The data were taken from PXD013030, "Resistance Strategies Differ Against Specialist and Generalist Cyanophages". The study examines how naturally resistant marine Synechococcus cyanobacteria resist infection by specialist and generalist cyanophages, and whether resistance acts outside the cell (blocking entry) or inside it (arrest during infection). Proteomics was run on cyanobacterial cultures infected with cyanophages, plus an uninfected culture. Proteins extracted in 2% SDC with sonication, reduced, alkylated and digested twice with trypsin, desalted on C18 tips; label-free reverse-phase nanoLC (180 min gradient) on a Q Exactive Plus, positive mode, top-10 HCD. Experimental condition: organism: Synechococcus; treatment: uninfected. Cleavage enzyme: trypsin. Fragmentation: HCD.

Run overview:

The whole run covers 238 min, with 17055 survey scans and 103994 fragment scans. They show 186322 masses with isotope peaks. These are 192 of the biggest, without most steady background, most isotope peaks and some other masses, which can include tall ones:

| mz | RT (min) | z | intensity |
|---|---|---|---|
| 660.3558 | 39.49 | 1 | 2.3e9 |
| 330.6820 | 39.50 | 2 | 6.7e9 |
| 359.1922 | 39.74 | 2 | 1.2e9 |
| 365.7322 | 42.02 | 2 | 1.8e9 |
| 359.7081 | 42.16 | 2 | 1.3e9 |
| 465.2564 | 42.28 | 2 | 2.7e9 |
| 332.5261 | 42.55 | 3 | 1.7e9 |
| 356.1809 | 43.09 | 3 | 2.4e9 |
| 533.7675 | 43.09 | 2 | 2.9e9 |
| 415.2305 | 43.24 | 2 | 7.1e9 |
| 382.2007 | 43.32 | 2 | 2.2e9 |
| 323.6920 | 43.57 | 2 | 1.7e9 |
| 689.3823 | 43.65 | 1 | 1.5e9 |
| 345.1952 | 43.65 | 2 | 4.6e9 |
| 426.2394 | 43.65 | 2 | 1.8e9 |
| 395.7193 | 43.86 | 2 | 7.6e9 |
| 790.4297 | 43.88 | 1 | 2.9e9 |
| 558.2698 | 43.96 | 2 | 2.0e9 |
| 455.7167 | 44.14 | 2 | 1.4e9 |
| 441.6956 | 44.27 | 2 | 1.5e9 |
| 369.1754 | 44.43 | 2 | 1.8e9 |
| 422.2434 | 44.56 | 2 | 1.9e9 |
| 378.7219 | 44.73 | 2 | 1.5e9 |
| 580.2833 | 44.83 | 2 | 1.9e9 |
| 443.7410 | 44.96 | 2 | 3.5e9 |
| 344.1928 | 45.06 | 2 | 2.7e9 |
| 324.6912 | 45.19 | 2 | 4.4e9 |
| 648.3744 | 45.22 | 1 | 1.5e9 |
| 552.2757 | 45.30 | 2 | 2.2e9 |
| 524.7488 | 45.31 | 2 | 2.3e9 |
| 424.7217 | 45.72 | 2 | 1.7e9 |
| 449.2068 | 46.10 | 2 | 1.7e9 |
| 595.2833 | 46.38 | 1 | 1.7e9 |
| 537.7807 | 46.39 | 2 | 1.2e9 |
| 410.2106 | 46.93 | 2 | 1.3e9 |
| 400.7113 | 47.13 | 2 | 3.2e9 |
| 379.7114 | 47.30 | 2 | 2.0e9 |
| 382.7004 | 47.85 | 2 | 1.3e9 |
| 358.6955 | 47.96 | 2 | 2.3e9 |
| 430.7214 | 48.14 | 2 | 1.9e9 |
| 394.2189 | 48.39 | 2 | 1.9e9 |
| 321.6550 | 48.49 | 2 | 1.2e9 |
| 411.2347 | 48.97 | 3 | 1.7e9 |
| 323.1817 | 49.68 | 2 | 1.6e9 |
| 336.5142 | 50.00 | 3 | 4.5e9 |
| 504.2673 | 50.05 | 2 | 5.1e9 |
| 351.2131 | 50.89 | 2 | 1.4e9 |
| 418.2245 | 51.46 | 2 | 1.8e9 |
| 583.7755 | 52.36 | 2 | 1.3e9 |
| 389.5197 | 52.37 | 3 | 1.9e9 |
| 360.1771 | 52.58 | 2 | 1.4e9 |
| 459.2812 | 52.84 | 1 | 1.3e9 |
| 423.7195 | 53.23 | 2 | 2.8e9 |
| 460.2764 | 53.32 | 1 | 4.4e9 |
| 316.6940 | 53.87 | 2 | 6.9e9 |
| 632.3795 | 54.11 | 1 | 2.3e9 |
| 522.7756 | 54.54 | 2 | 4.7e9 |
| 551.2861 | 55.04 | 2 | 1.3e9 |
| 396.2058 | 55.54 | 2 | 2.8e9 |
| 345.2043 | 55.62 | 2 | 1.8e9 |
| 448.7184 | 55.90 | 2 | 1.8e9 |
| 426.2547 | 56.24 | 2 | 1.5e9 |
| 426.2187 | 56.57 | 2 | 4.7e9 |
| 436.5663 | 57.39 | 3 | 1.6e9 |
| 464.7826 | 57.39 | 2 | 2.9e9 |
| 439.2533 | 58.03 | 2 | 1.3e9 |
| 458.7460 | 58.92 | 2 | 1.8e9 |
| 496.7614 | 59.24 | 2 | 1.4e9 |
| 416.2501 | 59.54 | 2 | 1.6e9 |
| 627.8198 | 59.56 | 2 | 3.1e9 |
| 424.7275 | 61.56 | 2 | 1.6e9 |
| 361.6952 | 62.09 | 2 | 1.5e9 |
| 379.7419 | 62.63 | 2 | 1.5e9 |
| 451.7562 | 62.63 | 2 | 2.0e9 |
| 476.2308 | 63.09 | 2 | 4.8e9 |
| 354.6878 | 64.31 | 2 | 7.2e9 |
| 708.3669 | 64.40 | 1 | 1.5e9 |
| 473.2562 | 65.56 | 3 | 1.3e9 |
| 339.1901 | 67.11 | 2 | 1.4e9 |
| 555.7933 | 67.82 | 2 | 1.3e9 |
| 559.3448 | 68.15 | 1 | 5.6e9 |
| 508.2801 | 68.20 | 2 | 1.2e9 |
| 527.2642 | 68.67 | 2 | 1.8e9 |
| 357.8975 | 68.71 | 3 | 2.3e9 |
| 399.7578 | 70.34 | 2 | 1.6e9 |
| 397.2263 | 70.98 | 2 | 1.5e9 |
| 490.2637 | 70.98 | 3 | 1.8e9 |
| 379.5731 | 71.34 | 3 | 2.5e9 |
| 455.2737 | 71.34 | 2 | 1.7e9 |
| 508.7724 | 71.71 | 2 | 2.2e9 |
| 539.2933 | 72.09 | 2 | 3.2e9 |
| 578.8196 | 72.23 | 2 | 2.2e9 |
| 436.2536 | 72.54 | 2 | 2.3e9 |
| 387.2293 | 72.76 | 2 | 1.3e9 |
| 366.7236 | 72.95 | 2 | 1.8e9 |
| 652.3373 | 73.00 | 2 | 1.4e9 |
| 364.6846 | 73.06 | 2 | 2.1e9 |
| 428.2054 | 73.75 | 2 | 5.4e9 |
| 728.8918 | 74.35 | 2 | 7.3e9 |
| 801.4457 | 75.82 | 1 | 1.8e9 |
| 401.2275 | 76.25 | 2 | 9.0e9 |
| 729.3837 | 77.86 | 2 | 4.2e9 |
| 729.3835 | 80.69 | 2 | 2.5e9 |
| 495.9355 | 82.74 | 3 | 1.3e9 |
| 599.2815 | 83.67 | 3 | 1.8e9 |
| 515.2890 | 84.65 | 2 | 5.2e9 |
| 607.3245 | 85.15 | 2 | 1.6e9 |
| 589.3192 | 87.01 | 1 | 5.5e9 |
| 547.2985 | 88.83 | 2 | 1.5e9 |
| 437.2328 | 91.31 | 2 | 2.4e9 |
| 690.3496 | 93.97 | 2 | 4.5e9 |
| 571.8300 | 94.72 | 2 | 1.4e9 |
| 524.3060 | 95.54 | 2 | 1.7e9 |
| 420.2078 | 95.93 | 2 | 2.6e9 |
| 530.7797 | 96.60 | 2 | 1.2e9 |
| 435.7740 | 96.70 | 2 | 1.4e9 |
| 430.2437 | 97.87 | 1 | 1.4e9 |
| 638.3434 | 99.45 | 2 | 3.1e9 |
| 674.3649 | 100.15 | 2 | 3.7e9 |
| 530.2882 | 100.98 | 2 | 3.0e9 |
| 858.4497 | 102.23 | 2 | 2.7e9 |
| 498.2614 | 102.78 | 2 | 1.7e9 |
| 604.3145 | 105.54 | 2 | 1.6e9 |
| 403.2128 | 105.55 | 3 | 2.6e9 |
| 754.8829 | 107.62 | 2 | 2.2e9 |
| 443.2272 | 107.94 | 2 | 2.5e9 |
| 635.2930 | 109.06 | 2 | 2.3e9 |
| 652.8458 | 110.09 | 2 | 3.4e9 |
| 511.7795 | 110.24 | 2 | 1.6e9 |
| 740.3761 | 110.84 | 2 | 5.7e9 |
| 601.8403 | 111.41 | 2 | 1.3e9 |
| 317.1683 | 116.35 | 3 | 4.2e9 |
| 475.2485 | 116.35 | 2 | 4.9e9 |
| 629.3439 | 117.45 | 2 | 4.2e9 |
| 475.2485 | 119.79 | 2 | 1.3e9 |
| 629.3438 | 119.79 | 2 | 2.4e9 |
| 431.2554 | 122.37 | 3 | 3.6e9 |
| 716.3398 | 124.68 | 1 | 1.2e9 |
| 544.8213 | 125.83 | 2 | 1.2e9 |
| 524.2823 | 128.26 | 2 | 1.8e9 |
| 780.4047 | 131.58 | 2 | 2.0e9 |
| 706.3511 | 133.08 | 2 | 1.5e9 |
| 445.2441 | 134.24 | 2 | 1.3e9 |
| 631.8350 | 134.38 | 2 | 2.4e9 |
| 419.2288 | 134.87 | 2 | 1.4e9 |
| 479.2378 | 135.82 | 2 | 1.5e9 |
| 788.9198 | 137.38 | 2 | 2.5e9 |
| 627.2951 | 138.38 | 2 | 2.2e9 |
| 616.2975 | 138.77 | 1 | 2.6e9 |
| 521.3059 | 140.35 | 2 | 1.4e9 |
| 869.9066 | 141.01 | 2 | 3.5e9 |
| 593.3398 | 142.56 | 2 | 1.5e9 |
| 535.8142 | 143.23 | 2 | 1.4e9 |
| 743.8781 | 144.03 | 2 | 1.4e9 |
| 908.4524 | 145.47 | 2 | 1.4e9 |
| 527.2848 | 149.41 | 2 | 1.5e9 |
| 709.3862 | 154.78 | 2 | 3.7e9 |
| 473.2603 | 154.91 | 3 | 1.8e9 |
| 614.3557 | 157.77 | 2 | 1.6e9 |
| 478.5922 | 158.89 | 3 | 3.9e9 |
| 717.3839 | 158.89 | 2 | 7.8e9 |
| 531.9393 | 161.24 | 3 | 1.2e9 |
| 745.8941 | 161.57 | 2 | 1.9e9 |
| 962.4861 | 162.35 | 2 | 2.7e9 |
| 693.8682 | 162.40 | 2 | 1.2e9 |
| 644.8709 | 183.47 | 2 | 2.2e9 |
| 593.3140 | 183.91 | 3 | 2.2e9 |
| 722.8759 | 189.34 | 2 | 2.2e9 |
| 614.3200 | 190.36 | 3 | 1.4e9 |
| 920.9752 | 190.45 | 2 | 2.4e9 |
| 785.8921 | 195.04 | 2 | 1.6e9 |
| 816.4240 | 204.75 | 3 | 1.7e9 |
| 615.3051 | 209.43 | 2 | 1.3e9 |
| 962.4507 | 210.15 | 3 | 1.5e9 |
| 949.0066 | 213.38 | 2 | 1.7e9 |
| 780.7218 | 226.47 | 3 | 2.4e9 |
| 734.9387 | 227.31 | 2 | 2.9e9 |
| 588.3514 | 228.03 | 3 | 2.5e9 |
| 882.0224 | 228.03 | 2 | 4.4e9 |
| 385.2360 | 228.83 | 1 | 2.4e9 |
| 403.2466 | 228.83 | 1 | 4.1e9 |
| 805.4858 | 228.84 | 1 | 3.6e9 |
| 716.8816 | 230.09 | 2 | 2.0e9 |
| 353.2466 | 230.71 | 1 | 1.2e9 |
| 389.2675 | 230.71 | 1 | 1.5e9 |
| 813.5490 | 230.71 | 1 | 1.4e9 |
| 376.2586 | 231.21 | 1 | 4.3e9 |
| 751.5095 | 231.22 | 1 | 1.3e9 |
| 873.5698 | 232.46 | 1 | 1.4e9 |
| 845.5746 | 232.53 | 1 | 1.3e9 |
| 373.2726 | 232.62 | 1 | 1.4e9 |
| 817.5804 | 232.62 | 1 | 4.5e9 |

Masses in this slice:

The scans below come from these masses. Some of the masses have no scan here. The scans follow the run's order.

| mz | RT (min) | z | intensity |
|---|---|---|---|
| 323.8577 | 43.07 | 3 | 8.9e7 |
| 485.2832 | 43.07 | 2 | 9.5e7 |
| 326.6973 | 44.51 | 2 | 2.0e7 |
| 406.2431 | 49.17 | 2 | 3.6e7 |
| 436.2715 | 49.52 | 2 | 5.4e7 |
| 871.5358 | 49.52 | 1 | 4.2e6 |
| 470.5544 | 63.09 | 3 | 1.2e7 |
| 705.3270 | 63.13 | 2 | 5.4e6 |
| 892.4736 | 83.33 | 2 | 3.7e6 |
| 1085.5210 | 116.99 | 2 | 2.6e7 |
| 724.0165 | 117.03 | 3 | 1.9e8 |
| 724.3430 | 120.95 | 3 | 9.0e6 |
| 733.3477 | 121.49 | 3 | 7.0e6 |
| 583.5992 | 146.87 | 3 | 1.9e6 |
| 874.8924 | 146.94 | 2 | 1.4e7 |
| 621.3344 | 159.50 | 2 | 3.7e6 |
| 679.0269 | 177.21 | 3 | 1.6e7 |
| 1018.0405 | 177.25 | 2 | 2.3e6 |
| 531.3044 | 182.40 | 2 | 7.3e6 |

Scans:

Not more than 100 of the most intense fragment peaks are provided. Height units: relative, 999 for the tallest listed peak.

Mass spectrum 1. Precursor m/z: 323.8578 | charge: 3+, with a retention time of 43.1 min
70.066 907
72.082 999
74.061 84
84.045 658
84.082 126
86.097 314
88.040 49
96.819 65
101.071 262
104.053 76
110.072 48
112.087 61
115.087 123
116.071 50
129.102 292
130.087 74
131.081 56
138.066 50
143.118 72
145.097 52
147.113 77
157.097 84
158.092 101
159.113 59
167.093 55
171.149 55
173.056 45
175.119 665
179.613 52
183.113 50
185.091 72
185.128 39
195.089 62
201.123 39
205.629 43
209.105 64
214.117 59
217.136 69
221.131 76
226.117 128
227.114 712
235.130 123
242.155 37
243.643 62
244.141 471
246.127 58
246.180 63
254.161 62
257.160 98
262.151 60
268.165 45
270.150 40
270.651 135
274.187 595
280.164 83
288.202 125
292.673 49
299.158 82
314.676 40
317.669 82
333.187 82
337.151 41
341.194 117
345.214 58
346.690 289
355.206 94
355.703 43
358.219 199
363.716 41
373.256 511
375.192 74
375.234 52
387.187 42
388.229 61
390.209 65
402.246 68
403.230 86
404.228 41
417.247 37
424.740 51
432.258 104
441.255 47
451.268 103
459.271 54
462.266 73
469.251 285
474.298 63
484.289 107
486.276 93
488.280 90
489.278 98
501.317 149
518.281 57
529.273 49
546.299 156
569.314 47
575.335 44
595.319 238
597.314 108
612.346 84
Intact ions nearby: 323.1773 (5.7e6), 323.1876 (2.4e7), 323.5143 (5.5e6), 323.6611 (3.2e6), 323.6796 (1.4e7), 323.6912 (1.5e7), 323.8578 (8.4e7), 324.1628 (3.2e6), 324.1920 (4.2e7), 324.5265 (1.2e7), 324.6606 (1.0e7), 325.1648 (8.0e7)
Plausible peptides: {"SRPQQVVR": "very strong"}
What each peak is: Imm-V at 72.082, Imm-P at 70.066, b2-NH3 at 227.114, y1 at 175.119, Imm-Q-NH3 at 84.045, y2 at 274.187, y3 at 373.256, b2 at 244.141, b4 at 469.251, Imm-Q at 101.071, y4 at 501.317, internal PQ at 226.117, b4++ at 235.130, b3 at 341.194, b5 at 597.314, y4-NH3 at 484.289, y1-NH3 at 158.092, y2-NH3 at 257.160, y6-NH3++ at 355.206, y5-NH3 at 612.346, b5++ at 299.158, internal RP at 254.161, Imm-R-NH3 at 112.087, a4 at 441.255, a5 at 569.314, y6++ at 363.716

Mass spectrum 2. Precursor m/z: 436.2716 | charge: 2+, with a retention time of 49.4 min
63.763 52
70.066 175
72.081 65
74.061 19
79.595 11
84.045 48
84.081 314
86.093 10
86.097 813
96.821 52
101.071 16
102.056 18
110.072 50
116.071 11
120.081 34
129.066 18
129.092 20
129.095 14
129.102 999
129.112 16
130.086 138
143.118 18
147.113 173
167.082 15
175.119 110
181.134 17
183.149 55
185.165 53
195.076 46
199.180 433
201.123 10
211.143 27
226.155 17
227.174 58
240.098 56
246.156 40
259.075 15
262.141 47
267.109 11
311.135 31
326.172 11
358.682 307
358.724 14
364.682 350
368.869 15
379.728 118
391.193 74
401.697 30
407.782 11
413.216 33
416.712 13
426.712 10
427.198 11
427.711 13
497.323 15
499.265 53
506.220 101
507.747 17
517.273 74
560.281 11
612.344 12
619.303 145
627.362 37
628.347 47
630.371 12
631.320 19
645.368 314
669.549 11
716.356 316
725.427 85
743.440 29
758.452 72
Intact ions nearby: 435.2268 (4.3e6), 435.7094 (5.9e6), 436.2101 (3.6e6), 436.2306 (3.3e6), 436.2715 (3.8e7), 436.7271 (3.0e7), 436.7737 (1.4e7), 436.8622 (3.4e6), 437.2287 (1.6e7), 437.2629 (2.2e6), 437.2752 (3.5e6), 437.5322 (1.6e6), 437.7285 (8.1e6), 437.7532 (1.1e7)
Plausible peptides: {"LINRLDK": "very strong"}
What each peak is: y1-H2O at 129.102, Imm-L/I at 86.097, a2 at 199.180, Imm-K-NH3 at 84.081, y5 at 645.368, y1 at 147.113, y1-NH3 at 130.086, y6++ at 379.728, b6 at 725.427, y6 at 758.452, b2 at 227.174, internal NRLD at 499.265, y2 at 262.141, y5-NH3 at 628.347, y5-H2O at 627.362, Imm-R at 129.112, b4 at 497.323

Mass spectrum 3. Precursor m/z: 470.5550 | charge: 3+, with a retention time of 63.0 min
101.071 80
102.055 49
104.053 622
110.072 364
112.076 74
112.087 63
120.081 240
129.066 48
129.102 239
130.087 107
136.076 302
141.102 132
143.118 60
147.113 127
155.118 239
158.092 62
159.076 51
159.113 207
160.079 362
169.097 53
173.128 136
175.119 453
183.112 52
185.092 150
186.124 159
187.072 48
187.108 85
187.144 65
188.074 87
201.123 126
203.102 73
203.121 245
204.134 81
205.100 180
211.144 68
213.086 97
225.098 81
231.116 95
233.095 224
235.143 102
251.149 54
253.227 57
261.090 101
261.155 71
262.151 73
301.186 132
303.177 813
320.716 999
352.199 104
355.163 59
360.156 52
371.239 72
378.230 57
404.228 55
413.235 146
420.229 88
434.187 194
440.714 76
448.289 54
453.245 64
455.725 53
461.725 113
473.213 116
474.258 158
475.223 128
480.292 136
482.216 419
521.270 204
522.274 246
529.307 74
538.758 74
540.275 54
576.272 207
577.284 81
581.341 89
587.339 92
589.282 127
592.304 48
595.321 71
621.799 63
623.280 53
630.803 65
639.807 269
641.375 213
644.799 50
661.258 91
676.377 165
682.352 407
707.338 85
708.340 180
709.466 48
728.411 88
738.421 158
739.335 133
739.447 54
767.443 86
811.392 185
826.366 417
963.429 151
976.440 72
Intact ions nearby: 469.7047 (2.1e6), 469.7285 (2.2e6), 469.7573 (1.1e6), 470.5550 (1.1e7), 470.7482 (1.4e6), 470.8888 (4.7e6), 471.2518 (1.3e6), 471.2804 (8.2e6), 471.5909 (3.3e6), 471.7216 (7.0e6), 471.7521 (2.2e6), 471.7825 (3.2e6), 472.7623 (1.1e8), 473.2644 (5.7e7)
Plausible peptides: {"MTTIHSYTGDQR": "very strong"}
What each peak is: y2 at 303.177, Imm-M at 104.053, y1 at 175.119, y8++ at 482.216, y7 at 826.366, Imm-H at 110.072, Imm-Y at 136.076, y11++ at 639.807, b2 at 233.095, y5 at 576.272, a2 at 205.100, y8 at 963.429, y6 at 739.335, y4 at 475.223, y10++ at 589.282, y8-H2O++ at 473.213, internal TIH at 352.199, Imm-Q at 101.071, y9++ at 538.758, y11-H2O++ at 630.803, internal TTIH at 453.245, Imm-R-NH3 at 112.087, y1-NH3 at 158.092

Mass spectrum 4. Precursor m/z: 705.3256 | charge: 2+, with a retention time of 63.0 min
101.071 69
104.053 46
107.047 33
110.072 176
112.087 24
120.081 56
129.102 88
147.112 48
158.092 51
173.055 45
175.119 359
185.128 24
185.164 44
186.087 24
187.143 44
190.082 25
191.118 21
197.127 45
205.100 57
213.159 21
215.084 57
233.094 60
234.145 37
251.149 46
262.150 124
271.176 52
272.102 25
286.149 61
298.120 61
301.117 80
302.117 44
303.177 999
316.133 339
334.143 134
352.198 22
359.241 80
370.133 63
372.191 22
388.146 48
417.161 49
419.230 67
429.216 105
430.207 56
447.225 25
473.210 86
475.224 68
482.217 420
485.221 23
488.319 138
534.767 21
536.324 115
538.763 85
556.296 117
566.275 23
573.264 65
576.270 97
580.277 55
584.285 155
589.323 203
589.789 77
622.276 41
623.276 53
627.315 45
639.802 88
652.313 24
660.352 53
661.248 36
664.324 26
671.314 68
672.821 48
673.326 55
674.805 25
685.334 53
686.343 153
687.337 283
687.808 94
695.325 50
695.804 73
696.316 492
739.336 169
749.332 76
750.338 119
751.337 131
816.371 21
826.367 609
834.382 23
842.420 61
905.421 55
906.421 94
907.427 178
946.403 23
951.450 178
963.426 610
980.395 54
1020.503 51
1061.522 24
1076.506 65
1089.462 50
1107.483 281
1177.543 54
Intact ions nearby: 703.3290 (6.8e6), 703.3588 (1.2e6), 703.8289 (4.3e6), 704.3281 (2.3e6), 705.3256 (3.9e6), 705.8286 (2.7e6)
Same neutral mass as scan 3, in a different charge state and at about the same time. The peaks in common include scan 3's y4, y5, y6, y7, y8, y8++, y9++ and y11++.
Plausible peptides: {"MTTIHSYTGDQR": "very strong"}
What each peak is: y2 at 303.177, y8 at 963.426, y7 at 826.367, p-H2O++ at 696.316, y8++ at 482.217, y1 at 175.119, b3-H2O at 316.133, b10 at 1107.483, Imm-H at 110.072, y6 at 739.336, b5 at 584.285, b3 at 334.143, b4-H2O at 429.216, y5 at 576.270, y11++ at 639.802, y8-H2O++ at 473.210, y9++ at 538.763, Imm-Q at 101.071, y4 at 475.224, b6 at 671.314, a4 at 419.230, y9 at 1076.506, y2-NH3 at 286.149, b2 at 233.094, b2-H2O at 215.084, a2 at 205.100, y10-H2O++ at 580.277, y10 at 1177.543, y1-NH3 at 158.092, b10-H2O at 1089.462, internal IH at 251.149, Imm-M at 104.053, internal GD at 173.055, b4 at 447.225, Imm-R-NH3 at 112.087, b7 at 834.382, y8-NH3 at 946.403, b5-H2O at 566.275, internal TIH at 352.198, b7-H2O at 816.371

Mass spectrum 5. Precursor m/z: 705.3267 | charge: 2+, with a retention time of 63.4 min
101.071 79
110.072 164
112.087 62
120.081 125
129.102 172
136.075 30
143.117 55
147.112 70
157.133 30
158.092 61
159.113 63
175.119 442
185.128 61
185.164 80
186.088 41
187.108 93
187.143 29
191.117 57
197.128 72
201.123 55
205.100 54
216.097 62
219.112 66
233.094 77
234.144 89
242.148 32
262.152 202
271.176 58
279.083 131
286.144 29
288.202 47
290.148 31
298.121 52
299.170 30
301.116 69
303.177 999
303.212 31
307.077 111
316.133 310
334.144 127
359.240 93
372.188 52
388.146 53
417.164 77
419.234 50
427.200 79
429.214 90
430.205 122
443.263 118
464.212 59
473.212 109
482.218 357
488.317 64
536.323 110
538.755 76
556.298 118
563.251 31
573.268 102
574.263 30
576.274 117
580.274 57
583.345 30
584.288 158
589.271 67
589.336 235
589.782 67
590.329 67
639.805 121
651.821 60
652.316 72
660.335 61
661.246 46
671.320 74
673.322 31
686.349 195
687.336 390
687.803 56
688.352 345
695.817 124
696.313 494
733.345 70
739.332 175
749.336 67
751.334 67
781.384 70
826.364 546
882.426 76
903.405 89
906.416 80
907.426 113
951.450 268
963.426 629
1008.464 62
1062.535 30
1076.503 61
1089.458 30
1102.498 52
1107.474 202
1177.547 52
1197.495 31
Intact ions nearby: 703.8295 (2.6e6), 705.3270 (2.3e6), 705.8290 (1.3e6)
The same precursor as scan 4 and at about the same time. The peaks in common include that scan's y6, y7, y8, y8++, y9, y9++, y10 and y11++.
Plausible peptides: {"MTTIHSYTGDQR": "very strong"}
What each peak is: y2 at 303.177, y8 at 963.426, y7 at 826.364, p-H2O++ at 696.313, y1 at 175.119, y8++ at 482.218, b3-H2O at 316.133, b10 at 1107.474, y6 at 739.332, Imm-H at 110.072, b5 at 584.288, b3 at 334.144, y11++ at 639.805, y5 at 576.274, y8-H2O++ at 473.212, b4-H2O at 429.214, Imm-Q at 101.071, b2 at 233.094, y9++ at 538.755, b6 at 671.320, internal GDQ at 301.116, Imm-R-NH3 at 112.087, y9 at 1076.503, y1-NH3 at 158.092, y10-H2O++ at 580.274, a2 at 205.100, y10 at 1177.547, Imm-Y at 136.075, b10-H2O at 1089.458

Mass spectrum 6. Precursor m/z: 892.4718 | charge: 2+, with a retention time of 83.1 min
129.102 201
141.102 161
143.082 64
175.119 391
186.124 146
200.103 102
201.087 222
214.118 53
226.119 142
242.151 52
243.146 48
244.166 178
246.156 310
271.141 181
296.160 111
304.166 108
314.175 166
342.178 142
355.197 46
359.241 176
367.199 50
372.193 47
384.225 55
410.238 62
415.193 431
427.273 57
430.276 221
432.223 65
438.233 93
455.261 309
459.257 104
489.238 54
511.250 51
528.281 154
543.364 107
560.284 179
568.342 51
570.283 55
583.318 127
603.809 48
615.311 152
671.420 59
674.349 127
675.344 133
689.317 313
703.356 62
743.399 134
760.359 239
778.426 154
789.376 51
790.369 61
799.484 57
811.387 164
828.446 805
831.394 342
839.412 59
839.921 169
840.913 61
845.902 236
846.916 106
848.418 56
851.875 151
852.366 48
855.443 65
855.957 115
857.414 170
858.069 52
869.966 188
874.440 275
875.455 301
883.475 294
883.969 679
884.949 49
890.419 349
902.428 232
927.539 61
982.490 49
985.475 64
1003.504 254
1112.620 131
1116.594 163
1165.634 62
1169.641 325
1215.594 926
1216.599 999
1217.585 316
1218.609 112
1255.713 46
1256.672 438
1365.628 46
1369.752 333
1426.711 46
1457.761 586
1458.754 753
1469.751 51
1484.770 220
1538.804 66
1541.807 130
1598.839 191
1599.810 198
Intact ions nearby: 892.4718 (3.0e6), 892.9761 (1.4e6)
Plausible peptides: {"(cam)-KGGDLSGGQQQQLAIAR": "weak", "K(cam)GGDLSGGQQQQLAIAR": "very weak"}
The site of the modification is ambiguous.
What each peak is (first sequence): p-NH3++ at 883.969, y12 at 1256.672, b4 at 415.193, y1 at 175.119, y13 at 1369.752, y11 at 1169.641, y2 at 246.156, p-H2O++ at 883.475, y4 at 430.276, y14 at 1484.770, y16 at 1598.839, y3 at 359.241, b9 at 857.414, b5 at 528.281, b6 at 615.311, b1 at 186.124, b2-NH3 at 226.119, y10 at 1112.620, y15 at 1541.807, y5 at 543.364, b15 at 1538.804, b10 at 985.475, y8 at 927.539, y6 at 671.420, b9-H2O at 839.412, y7 at 799.484, b5-NH3 at 511.250, b2 at 243.146

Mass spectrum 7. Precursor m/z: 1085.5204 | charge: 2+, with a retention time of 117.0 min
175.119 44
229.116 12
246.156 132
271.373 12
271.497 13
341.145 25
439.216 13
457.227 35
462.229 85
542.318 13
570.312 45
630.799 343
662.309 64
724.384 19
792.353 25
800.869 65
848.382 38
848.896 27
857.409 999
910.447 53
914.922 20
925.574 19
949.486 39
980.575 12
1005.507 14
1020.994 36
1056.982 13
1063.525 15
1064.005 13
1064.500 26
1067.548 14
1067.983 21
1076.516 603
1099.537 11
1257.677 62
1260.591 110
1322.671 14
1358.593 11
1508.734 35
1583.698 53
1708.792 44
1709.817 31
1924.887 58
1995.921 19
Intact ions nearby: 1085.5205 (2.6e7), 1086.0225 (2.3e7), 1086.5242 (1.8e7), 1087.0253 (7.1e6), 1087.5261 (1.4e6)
Plausible peptides: {"EVIDLPQDAANRGEAESEAR": "very strong"}
What each peak is: y16++ at 857.409, p-H2O++ at 1076.516, y12++ at 630.799, y2 at 246.156, y12 at 1260.591, y4 at 462.229, y15++ at 800.869, y6 at 662.309, b18 at 1924.887, y15-NH3 at 1583.698, b8 at 910.447, b5 at 570.312, y1 at 175.119, y19++ at 1020.994, b4 at 457.227, b14 at 1508.734, y16-NH3++ at 848.896, y15-NH3++ at 792.353, internal PQD at 341.145, y17++ at 914.922, b19 at 1995.921, b12 at 1322.671, a5 at 542.318, b4-H2O at 439.216, b2 at 229.116, y13-NH3 at 1358.593

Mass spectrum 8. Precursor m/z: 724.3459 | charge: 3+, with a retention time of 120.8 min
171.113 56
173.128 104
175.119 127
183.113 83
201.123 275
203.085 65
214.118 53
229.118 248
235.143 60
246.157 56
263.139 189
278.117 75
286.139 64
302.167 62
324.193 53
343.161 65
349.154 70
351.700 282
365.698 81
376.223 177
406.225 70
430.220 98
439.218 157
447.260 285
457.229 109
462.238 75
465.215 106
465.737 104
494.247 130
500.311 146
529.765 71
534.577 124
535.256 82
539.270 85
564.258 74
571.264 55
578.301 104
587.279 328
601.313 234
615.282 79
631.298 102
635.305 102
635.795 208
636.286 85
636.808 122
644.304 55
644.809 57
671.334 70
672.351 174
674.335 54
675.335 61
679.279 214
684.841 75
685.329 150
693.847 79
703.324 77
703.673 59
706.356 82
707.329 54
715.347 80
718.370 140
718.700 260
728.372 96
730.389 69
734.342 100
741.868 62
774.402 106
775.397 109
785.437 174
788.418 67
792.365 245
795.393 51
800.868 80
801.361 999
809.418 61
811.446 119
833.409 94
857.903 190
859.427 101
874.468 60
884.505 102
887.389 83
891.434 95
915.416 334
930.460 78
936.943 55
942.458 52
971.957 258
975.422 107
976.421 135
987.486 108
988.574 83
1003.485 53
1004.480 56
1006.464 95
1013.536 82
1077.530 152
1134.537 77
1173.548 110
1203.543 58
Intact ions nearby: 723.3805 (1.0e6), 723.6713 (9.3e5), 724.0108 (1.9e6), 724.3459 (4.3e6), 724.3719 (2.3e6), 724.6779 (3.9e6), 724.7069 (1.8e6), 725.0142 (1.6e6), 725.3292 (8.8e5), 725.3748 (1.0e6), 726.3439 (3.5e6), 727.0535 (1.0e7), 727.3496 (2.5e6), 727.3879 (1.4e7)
Relative to scan 7, this peptide measures about 0.99 Da heavier. Recurring here: that scan's b2, b4, y1 and y2. Moved by the same mass, divided by the ion's charge: scan 7's y12++ to 631.298, y15++ to 801.361, y16++ to 857.903, y17++ to 915.416.
Plausible peptides: {"EVIDLPQDAAN(deam)RGEAESEAR": "moderate"}
What each peak is: y15++ at 801.361, y17++ at 915.416, a2 at 201.123, y18++ at 971.957, b2 at 229.118, y16++ at 857.903, b4-H2O at 439.218, y1 at 175.119, b4 at 457.229, y12++ at 631.298, y9 at 1004.480, y2 at 246.157, y6-H2O at 644.304, b3-H2O at 324.193

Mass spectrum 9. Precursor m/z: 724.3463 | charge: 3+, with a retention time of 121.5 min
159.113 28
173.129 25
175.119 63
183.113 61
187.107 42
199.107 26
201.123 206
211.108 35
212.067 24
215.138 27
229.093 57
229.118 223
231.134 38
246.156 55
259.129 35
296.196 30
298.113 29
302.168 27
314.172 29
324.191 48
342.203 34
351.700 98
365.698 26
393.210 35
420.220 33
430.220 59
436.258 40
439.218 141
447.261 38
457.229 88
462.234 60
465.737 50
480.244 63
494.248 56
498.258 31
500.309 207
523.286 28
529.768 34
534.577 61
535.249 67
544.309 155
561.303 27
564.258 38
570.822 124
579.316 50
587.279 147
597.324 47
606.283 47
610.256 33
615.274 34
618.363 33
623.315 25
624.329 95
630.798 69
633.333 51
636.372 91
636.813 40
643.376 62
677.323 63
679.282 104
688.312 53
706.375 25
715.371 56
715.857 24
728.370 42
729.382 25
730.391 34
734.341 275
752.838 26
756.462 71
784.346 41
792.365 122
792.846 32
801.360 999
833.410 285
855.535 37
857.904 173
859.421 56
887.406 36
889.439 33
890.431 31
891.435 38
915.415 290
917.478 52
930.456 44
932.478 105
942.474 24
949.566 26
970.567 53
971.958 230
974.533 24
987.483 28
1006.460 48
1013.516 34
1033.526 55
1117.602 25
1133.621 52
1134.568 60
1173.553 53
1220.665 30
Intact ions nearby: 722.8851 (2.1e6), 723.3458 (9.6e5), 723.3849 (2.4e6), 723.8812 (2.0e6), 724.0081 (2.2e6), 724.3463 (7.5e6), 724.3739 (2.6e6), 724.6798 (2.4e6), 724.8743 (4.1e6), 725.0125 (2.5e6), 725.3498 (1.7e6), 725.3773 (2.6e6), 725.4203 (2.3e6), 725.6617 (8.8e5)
Against scan 7, this peptide measures about 0.99 Da heavier. Recurring here: that scan's b2, b4, y1, y2, y4 and y12++. Shifted by that mass, divided by the ion's charge: that scan's y15++ to 801.360, y16++ to 857.904, y17++ to 915.415.
Plausible peptides: {"EVIDLPQ(deam)DAANRGEAESEAR": "very strong"}
What each peak is: y15++ at 801.360, y17++ at 915.415, y18++ at 971.958, b2 at 229.118, a2 at 201.123, y16++ at 857.904, b4-H2O at 439.218, b4 at 457.229, y12++ at 630.798, y1 at 175.119, y4 at 462.234, y2 at 246.156, y13++ at 688.312, b3-H2O at 324.191, b2-H2O at 211.108, b3 at 342.203, y15-NH3++ at 792.846, y14++ at 752.838

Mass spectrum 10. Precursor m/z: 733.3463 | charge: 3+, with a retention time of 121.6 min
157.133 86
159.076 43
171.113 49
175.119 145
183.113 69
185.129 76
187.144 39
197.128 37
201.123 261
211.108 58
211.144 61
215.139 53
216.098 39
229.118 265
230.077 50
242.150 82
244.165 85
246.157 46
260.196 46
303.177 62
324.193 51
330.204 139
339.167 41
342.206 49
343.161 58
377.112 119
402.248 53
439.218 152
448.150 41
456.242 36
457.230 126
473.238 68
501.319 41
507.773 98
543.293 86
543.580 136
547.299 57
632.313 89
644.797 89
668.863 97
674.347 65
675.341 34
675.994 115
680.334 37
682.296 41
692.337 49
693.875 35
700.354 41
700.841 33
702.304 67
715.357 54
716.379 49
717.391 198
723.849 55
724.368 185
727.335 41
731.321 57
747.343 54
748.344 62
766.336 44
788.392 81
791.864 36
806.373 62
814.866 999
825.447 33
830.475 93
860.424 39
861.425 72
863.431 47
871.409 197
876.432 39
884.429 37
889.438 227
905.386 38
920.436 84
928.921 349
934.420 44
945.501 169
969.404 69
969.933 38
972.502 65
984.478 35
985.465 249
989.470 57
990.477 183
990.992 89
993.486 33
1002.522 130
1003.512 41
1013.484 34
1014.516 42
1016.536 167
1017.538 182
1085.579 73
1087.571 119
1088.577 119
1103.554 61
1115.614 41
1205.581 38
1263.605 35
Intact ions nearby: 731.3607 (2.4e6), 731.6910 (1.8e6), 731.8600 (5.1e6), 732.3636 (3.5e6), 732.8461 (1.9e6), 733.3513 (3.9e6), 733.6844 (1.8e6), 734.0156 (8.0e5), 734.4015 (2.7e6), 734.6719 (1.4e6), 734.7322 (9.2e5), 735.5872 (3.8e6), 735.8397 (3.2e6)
Plausible peptides: {"EVIDLPQDAANRGEAES(fo)EAR": "very weak"}
What each peak is: y15++ at 814.866, y17++ at 928.921, b2 at 229.118, a2 at 201.123, y18++ at 985.465, y16++ at 871.409, b4-H2O at 439.218, y1 at 175.119, b4 at 457.230, y12++ at 644.797, y13++ at 702.304, b2-H2O at 211.108, b3-H2O at 324.193, b3 at 342.206, y2 at 246.157, y14++ at 766.336

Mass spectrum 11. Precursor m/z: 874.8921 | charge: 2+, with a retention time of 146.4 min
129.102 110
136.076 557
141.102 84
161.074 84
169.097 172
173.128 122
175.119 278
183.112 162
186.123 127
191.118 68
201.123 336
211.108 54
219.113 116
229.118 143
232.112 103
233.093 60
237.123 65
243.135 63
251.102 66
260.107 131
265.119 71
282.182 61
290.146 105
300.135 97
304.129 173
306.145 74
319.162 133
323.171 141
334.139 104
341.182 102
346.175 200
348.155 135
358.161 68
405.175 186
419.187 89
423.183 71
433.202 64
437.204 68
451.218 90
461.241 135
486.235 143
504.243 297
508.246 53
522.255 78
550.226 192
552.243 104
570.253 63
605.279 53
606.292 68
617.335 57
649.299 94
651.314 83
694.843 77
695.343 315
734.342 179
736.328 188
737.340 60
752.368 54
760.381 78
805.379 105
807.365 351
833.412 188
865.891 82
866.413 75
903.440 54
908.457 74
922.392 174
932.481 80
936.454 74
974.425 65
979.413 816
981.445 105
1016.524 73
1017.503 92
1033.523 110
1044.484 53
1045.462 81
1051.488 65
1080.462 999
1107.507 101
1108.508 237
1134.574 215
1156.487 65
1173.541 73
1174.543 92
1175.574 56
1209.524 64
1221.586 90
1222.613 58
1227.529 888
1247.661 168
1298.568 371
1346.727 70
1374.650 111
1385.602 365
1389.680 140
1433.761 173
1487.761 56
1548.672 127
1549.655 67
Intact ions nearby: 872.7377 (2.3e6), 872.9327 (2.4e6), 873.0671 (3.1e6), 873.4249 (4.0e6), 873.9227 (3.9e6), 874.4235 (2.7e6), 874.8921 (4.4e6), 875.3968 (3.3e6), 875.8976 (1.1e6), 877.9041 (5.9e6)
Plausible peptides: {"VTYSAFTGDASVMEDR": "very strong"}
What each peak is: y10 at 1080.462, y11 at 1227.529, y9 at 979.413, Imm-Y at 136.076, y12 at 1298.568, y13 at 1385.602, y7 at 807.365, b2 at 201.123, b5-H2O at 504.243, y1 at 175.119, b3-H2O at 346.175, y4 at 550.226, y6 at 736.328, y8 at 922.392, b2-H2O at 183.112, y14 at 1548.672, a2 at 173.128, internal AF at 219.113, y2 at 290.146, y5 at 649.299, b4 at 451.218, y3 at 419.187, b6-H2O at 651.314, p-H2O++ at 865.891, b5 at 522.255, internal SAF at 306.145, internal TY at 265.119, internal AF-CO at 191.118, internal YS at 251.102, internal TY-CO at 237.123, y11-H2O at 1209.524, internal YS-H2O at 233.093, b7-H2O at 752.368

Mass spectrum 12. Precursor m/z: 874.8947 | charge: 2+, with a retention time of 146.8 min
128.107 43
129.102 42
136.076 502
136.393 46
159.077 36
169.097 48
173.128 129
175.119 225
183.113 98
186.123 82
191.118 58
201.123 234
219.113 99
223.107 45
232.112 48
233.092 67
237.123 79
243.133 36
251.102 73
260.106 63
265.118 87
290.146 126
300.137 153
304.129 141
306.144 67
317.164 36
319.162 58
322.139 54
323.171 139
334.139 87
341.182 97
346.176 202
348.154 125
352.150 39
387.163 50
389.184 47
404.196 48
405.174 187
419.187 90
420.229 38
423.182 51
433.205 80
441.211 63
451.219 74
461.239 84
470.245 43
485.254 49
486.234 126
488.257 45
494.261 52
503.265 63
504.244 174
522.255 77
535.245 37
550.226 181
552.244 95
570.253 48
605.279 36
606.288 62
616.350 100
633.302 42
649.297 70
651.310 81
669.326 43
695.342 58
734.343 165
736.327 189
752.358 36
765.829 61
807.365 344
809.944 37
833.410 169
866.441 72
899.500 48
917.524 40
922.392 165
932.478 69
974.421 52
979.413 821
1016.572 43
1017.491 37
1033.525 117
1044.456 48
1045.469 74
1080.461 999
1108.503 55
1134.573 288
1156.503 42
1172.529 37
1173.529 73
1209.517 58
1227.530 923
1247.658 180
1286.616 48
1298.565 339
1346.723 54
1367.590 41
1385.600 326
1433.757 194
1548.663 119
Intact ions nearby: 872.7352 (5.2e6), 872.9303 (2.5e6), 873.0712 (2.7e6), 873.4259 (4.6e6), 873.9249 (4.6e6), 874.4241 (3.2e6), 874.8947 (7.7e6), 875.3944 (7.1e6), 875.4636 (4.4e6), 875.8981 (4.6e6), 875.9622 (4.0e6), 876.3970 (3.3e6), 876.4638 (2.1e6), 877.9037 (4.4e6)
The same precursor as scan 11 and at about the same time. The peaks in common include that scan's y7, y8, y9, y10, y11, y12, y13 and y14.
Plausible peptides: {"VTYSAFTGDASVMEDR": "very strong"}
What each peak is: y10 at 1080.461, y11 at 1227.530, y9 at 979.413, Imm-Y at 136.076, y7 at 807.365, y12 at 1298.565, y13 at 1385.600, b2 at 201.123, y1 at 175.119, b3-H2O at 346.176, y6 at 736.327, y4 at 550.226, b5-H2O at 504.244, y8 at 922.392, internal YSA-H2O at 304.129, a2 at 173.128, y2 at 290.146, y14 at 1548.663, internal AF at 219.113, b2-H2O at 183.113, y3 at 419.187, internal TY at 265.118, internal TYS-H2O at 334.139, b6-H2O at 651.310, b4-H2O at 433.205, internal TY-CO at 237.123, b5 at 522.255, b4 at 451.219, internal YS at 251.102, y5 at 649.297, internal SAF at 306.144, internal YS-H2O at 233.092, y14-H2O++ at 765.829, y11-H2O at 1209.517, internal AF-CO at 191.118, internal YSA at 322.139, a5 at 494.261, internal ASVM at 389.184, internal YS-CO at 223.107, b6 at 669.326, y13-H2O at 1367.590, internal TYS at 352.150, internal SA at 159.077, b7-H2O at 752.358

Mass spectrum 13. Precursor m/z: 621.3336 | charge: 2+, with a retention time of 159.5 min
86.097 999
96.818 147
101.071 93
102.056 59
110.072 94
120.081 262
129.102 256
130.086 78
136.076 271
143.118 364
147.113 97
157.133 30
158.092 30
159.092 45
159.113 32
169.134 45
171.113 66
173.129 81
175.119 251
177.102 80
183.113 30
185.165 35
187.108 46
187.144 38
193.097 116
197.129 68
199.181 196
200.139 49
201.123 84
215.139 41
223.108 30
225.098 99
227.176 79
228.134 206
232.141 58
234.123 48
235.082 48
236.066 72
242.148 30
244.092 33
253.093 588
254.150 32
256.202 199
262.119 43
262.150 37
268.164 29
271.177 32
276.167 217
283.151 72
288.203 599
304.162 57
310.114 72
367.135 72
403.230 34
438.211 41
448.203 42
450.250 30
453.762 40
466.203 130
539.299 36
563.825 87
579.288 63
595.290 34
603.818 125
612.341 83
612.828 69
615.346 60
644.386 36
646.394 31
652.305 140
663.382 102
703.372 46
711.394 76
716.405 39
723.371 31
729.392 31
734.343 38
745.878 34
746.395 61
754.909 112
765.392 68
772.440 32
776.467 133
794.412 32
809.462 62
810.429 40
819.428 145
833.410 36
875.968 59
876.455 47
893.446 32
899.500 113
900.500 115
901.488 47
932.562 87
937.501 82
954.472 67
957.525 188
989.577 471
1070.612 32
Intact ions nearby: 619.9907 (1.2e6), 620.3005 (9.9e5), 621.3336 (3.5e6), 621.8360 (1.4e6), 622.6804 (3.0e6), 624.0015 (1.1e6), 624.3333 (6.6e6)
Plausible peptides: {"DHGGVIFIDLR": "very strong"}
What each peak is: Imm-L/I at 86.097, y2 at 288.203, b2 at 253.093, y9 at 989.577, Imm-F at 120.081, y1 at 175.119, y6 at 776.467, b5 at 466.203, y5 at 663.382, a2 at 225.098, Imm-H at 110.072, y8 at 932.562, y10++ at 563.825, b4 at 367.135, b3 at 310.114, b9 at 954.472, b6 at 579.288, b2-H2O at 235.082, a5 at 438.211, y3 at 403.230, y2-NH3 at 271.177, y1-NH3 at 158.092

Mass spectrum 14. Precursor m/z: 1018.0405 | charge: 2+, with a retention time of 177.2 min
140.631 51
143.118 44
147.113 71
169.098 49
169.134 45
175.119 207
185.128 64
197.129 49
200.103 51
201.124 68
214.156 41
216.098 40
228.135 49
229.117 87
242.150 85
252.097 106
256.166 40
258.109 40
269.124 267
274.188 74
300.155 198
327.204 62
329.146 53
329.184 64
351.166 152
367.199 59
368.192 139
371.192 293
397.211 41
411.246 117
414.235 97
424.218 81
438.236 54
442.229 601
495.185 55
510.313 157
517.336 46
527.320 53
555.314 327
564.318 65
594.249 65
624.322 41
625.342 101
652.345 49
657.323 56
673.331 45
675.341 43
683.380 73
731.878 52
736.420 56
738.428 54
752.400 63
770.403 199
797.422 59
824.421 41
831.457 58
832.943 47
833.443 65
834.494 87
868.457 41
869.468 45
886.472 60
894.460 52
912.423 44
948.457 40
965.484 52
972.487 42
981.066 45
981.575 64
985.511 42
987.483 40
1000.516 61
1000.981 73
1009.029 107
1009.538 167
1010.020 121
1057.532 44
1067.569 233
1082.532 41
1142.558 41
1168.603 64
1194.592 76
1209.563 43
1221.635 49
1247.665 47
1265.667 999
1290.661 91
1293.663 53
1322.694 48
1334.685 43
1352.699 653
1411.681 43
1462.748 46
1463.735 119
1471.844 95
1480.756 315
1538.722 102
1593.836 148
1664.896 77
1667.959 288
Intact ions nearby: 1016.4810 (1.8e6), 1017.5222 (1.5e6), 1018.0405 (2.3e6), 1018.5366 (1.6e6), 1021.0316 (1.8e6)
Plausible peptides: {"DLAAALQSPTPTMIDVHVR": "very strong"}
What each peak is: y11 at 1265.667, y12 at 1352.699, b5 at 442.229, b6 at 555.314, y13 at 1480.756, b4 at 371.192, y9 at 1067.569, y1 at 175.119, b8 at 770.403, b3 at 300.155, p-H2O++ isotope at 1009.538, y4 at 510.313, y14 at 1593.836, y13-NH3 at 1463.735, y3 at 411.246, p-H2O++ at 1009.029, y5 at 625.342, a5 at 414.235, b2 at 229.117, internal LQ at 242.150, b5-H2O at 424.218, y15 at 1664.896, y2 at 274.188, b7 at 683.380, a2 at 201.124, y15++ isotope at 833.443, internal LQS at 329.184, y10 at 1168.603, internal LA at 185.128, b8-H2O at 752.400, internal LAAA at 327.204, y14++ at 797.422, internal PTMIDV at 657.323, y6 at 738.428, a6 at 527.320, y13-H2O++ at 731.878, y11-H2O at 1247.665, y15++ at 832.943, y13-H2O at 1462.748, y7 at 869.468, y12-H2O at 1334.685, y15-NH3++ at 824.421, internal PTPT at 397.211, internal LQ-CO at 214.156, y16++ at 868.457, internal LAA at 256.166, internal QS at 216.098

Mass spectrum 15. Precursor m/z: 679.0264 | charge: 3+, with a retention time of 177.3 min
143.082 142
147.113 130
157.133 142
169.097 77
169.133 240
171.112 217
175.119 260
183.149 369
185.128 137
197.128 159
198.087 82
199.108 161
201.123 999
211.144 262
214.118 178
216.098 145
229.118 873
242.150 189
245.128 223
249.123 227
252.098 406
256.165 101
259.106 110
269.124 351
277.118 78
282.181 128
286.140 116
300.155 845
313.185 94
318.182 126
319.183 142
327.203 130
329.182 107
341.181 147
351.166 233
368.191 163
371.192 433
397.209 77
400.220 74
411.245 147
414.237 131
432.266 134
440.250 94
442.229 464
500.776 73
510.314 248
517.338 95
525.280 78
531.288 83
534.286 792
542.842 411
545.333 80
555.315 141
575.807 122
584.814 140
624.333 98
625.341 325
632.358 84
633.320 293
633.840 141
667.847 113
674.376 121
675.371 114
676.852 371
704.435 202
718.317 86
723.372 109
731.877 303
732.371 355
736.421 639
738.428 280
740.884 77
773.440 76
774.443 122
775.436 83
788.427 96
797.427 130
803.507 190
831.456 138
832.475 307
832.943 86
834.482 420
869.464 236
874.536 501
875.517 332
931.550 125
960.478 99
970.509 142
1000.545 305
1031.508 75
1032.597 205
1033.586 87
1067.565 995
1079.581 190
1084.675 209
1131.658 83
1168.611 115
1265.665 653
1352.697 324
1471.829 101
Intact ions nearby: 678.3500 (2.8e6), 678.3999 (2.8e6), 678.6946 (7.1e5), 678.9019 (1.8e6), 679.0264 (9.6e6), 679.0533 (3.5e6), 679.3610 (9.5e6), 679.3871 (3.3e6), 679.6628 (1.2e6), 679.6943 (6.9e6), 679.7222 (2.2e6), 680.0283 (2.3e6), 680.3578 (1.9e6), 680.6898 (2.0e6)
Same neutral mass as scan 14, in a different charge state and at about the same time. The peaks in common include that scan's y6, y7, y9, y10, y11, y12, y14++ and y15++.
Plausible peptides: {"DLAAALQSPTPTMIDVHVR": "very strong"}
What each peak is: a2 at 201.123, y9 at 1067.565, b2 at 229.118, b3 at 300.155, y9++ at 534.286, y11 at 1265.665, b5 at 442.229, b4 at 371.192, y12++ at 676.852, y13-NH3++ at 732.371, y5 at 625.341, y12 at 1352.697, y13-H2O++ at 731.877, y6 at 738.428, y1 at 175.119, y4 at 510.314, y7 at 869.464, internal PT-CO at 171.112, internal LQ at 242.150, internal AAA at 214.118, internal PT at 199.108, y3 at 411.245, internal QS at 216.098, internal LA-CO at 157.133, internal AA at 143.082, y8 at 970.509, b6 at 555.315, y10++ at 584.814, internal LA at 185.128, a5 at 414.237, internal LAAA at 327.203, y14++ at 797.427, y10-H2O++ at 575.807, internal SPT at 286.140, y10 at 1168.611, y12-H2O++ at 667.847, internal LQS at 329.182, internal LAA at 256.165, y11-H2O++ at 624.333, internal ALQ at 313.185, y15++ at 832.943, internal QS-H2O at 198.087, y9-H2O++ at 525.280, y13++ at 740.884, internal PTPT at 397.209, internal ALQS at 400.220

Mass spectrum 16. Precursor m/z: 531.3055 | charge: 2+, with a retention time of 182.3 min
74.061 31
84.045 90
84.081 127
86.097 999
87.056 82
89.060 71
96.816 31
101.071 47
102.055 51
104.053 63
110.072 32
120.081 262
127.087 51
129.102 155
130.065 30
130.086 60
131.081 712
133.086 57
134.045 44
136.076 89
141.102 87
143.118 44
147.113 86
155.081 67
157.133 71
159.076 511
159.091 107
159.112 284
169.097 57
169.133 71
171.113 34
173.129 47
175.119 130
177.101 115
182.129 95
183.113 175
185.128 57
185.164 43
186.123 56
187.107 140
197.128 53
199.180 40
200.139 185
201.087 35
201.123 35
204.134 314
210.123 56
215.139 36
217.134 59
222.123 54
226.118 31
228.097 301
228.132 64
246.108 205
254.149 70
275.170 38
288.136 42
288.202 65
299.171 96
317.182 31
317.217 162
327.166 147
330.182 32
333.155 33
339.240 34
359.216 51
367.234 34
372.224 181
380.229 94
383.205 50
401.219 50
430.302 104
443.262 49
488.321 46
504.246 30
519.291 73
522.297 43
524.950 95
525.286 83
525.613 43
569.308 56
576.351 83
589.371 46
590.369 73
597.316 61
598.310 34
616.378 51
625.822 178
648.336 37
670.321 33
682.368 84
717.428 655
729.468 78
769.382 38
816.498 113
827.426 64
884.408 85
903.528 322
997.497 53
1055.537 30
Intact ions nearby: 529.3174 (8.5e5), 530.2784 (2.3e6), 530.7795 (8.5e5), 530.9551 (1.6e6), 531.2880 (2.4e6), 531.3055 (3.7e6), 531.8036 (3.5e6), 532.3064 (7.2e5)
Plausible peptides: {"SASVWTLLGK": "very strong"}
What each peak is: Imm-L/I at 86.097, a2 at 131.081, y6 at 717.428, b2 at 159.076, y8 at 903.528, y2 at 204.134, b3-H2O at 228.097, b3 at 246.108, y3 at 317.217, y1-H2O at 129.102, b4-H2O at 327.166, y2-NH3 at 187.107, Imm-K-NH3 at 84.081, y7 at 816.498, Imm-W at 159.091, y4 at 430.302, y1 at 147.113, y1-NH3 at 130.086, y2-H2O at 186.123, internal TL-H2O at 197.128, y6++ at 359.216, internal WTL-H2O at 383.205, internal WTL at 401.219, y8-H2O++ at 443.262, internal LG-CO at 143.118, p-H2O++ at 522.297, internal WT at 288.136, internal TL at 215.139, internal LG at 171.113, Imm-T at 74.061

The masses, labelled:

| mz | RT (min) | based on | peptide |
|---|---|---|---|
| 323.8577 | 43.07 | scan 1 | SRPQQVVR |
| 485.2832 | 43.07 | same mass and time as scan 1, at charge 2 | SRPQQVVR |
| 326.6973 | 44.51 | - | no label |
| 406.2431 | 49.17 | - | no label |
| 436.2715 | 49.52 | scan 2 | LINRLDK |
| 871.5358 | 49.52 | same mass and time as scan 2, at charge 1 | LINRLDK |
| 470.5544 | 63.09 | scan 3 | MTTIHSYTGDQR |
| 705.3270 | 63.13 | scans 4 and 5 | MTTIHSYTGDQR |
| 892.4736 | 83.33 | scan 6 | (cam)-KGGDLSGGQQQQLAIAR (site uncertain) |
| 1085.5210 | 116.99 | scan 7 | EVIDLPQDAANRGEAESEAR |
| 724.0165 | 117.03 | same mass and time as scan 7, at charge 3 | EVIDLPQDAANRGEAESEAR |
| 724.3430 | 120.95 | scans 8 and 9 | EVIDLPQ(deam)DAANRGEAESEAR |
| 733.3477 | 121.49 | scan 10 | EVIDLPQDAANRGEAES(fo)EAR (only a guess) |
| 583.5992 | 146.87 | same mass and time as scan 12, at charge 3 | VTYSAFTGDASVMEDR |
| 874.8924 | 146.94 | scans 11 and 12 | VTYSAFTGDASVMEDR |
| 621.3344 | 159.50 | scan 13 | DHGGVIFIDLR |
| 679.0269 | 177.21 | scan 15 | DLAAALQSPTPTMIDVHVR |
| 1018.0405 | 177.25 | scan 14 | DLAAALQSPTPTMIDVHVR |
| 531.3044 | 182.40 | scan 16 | SASVWTLLGK |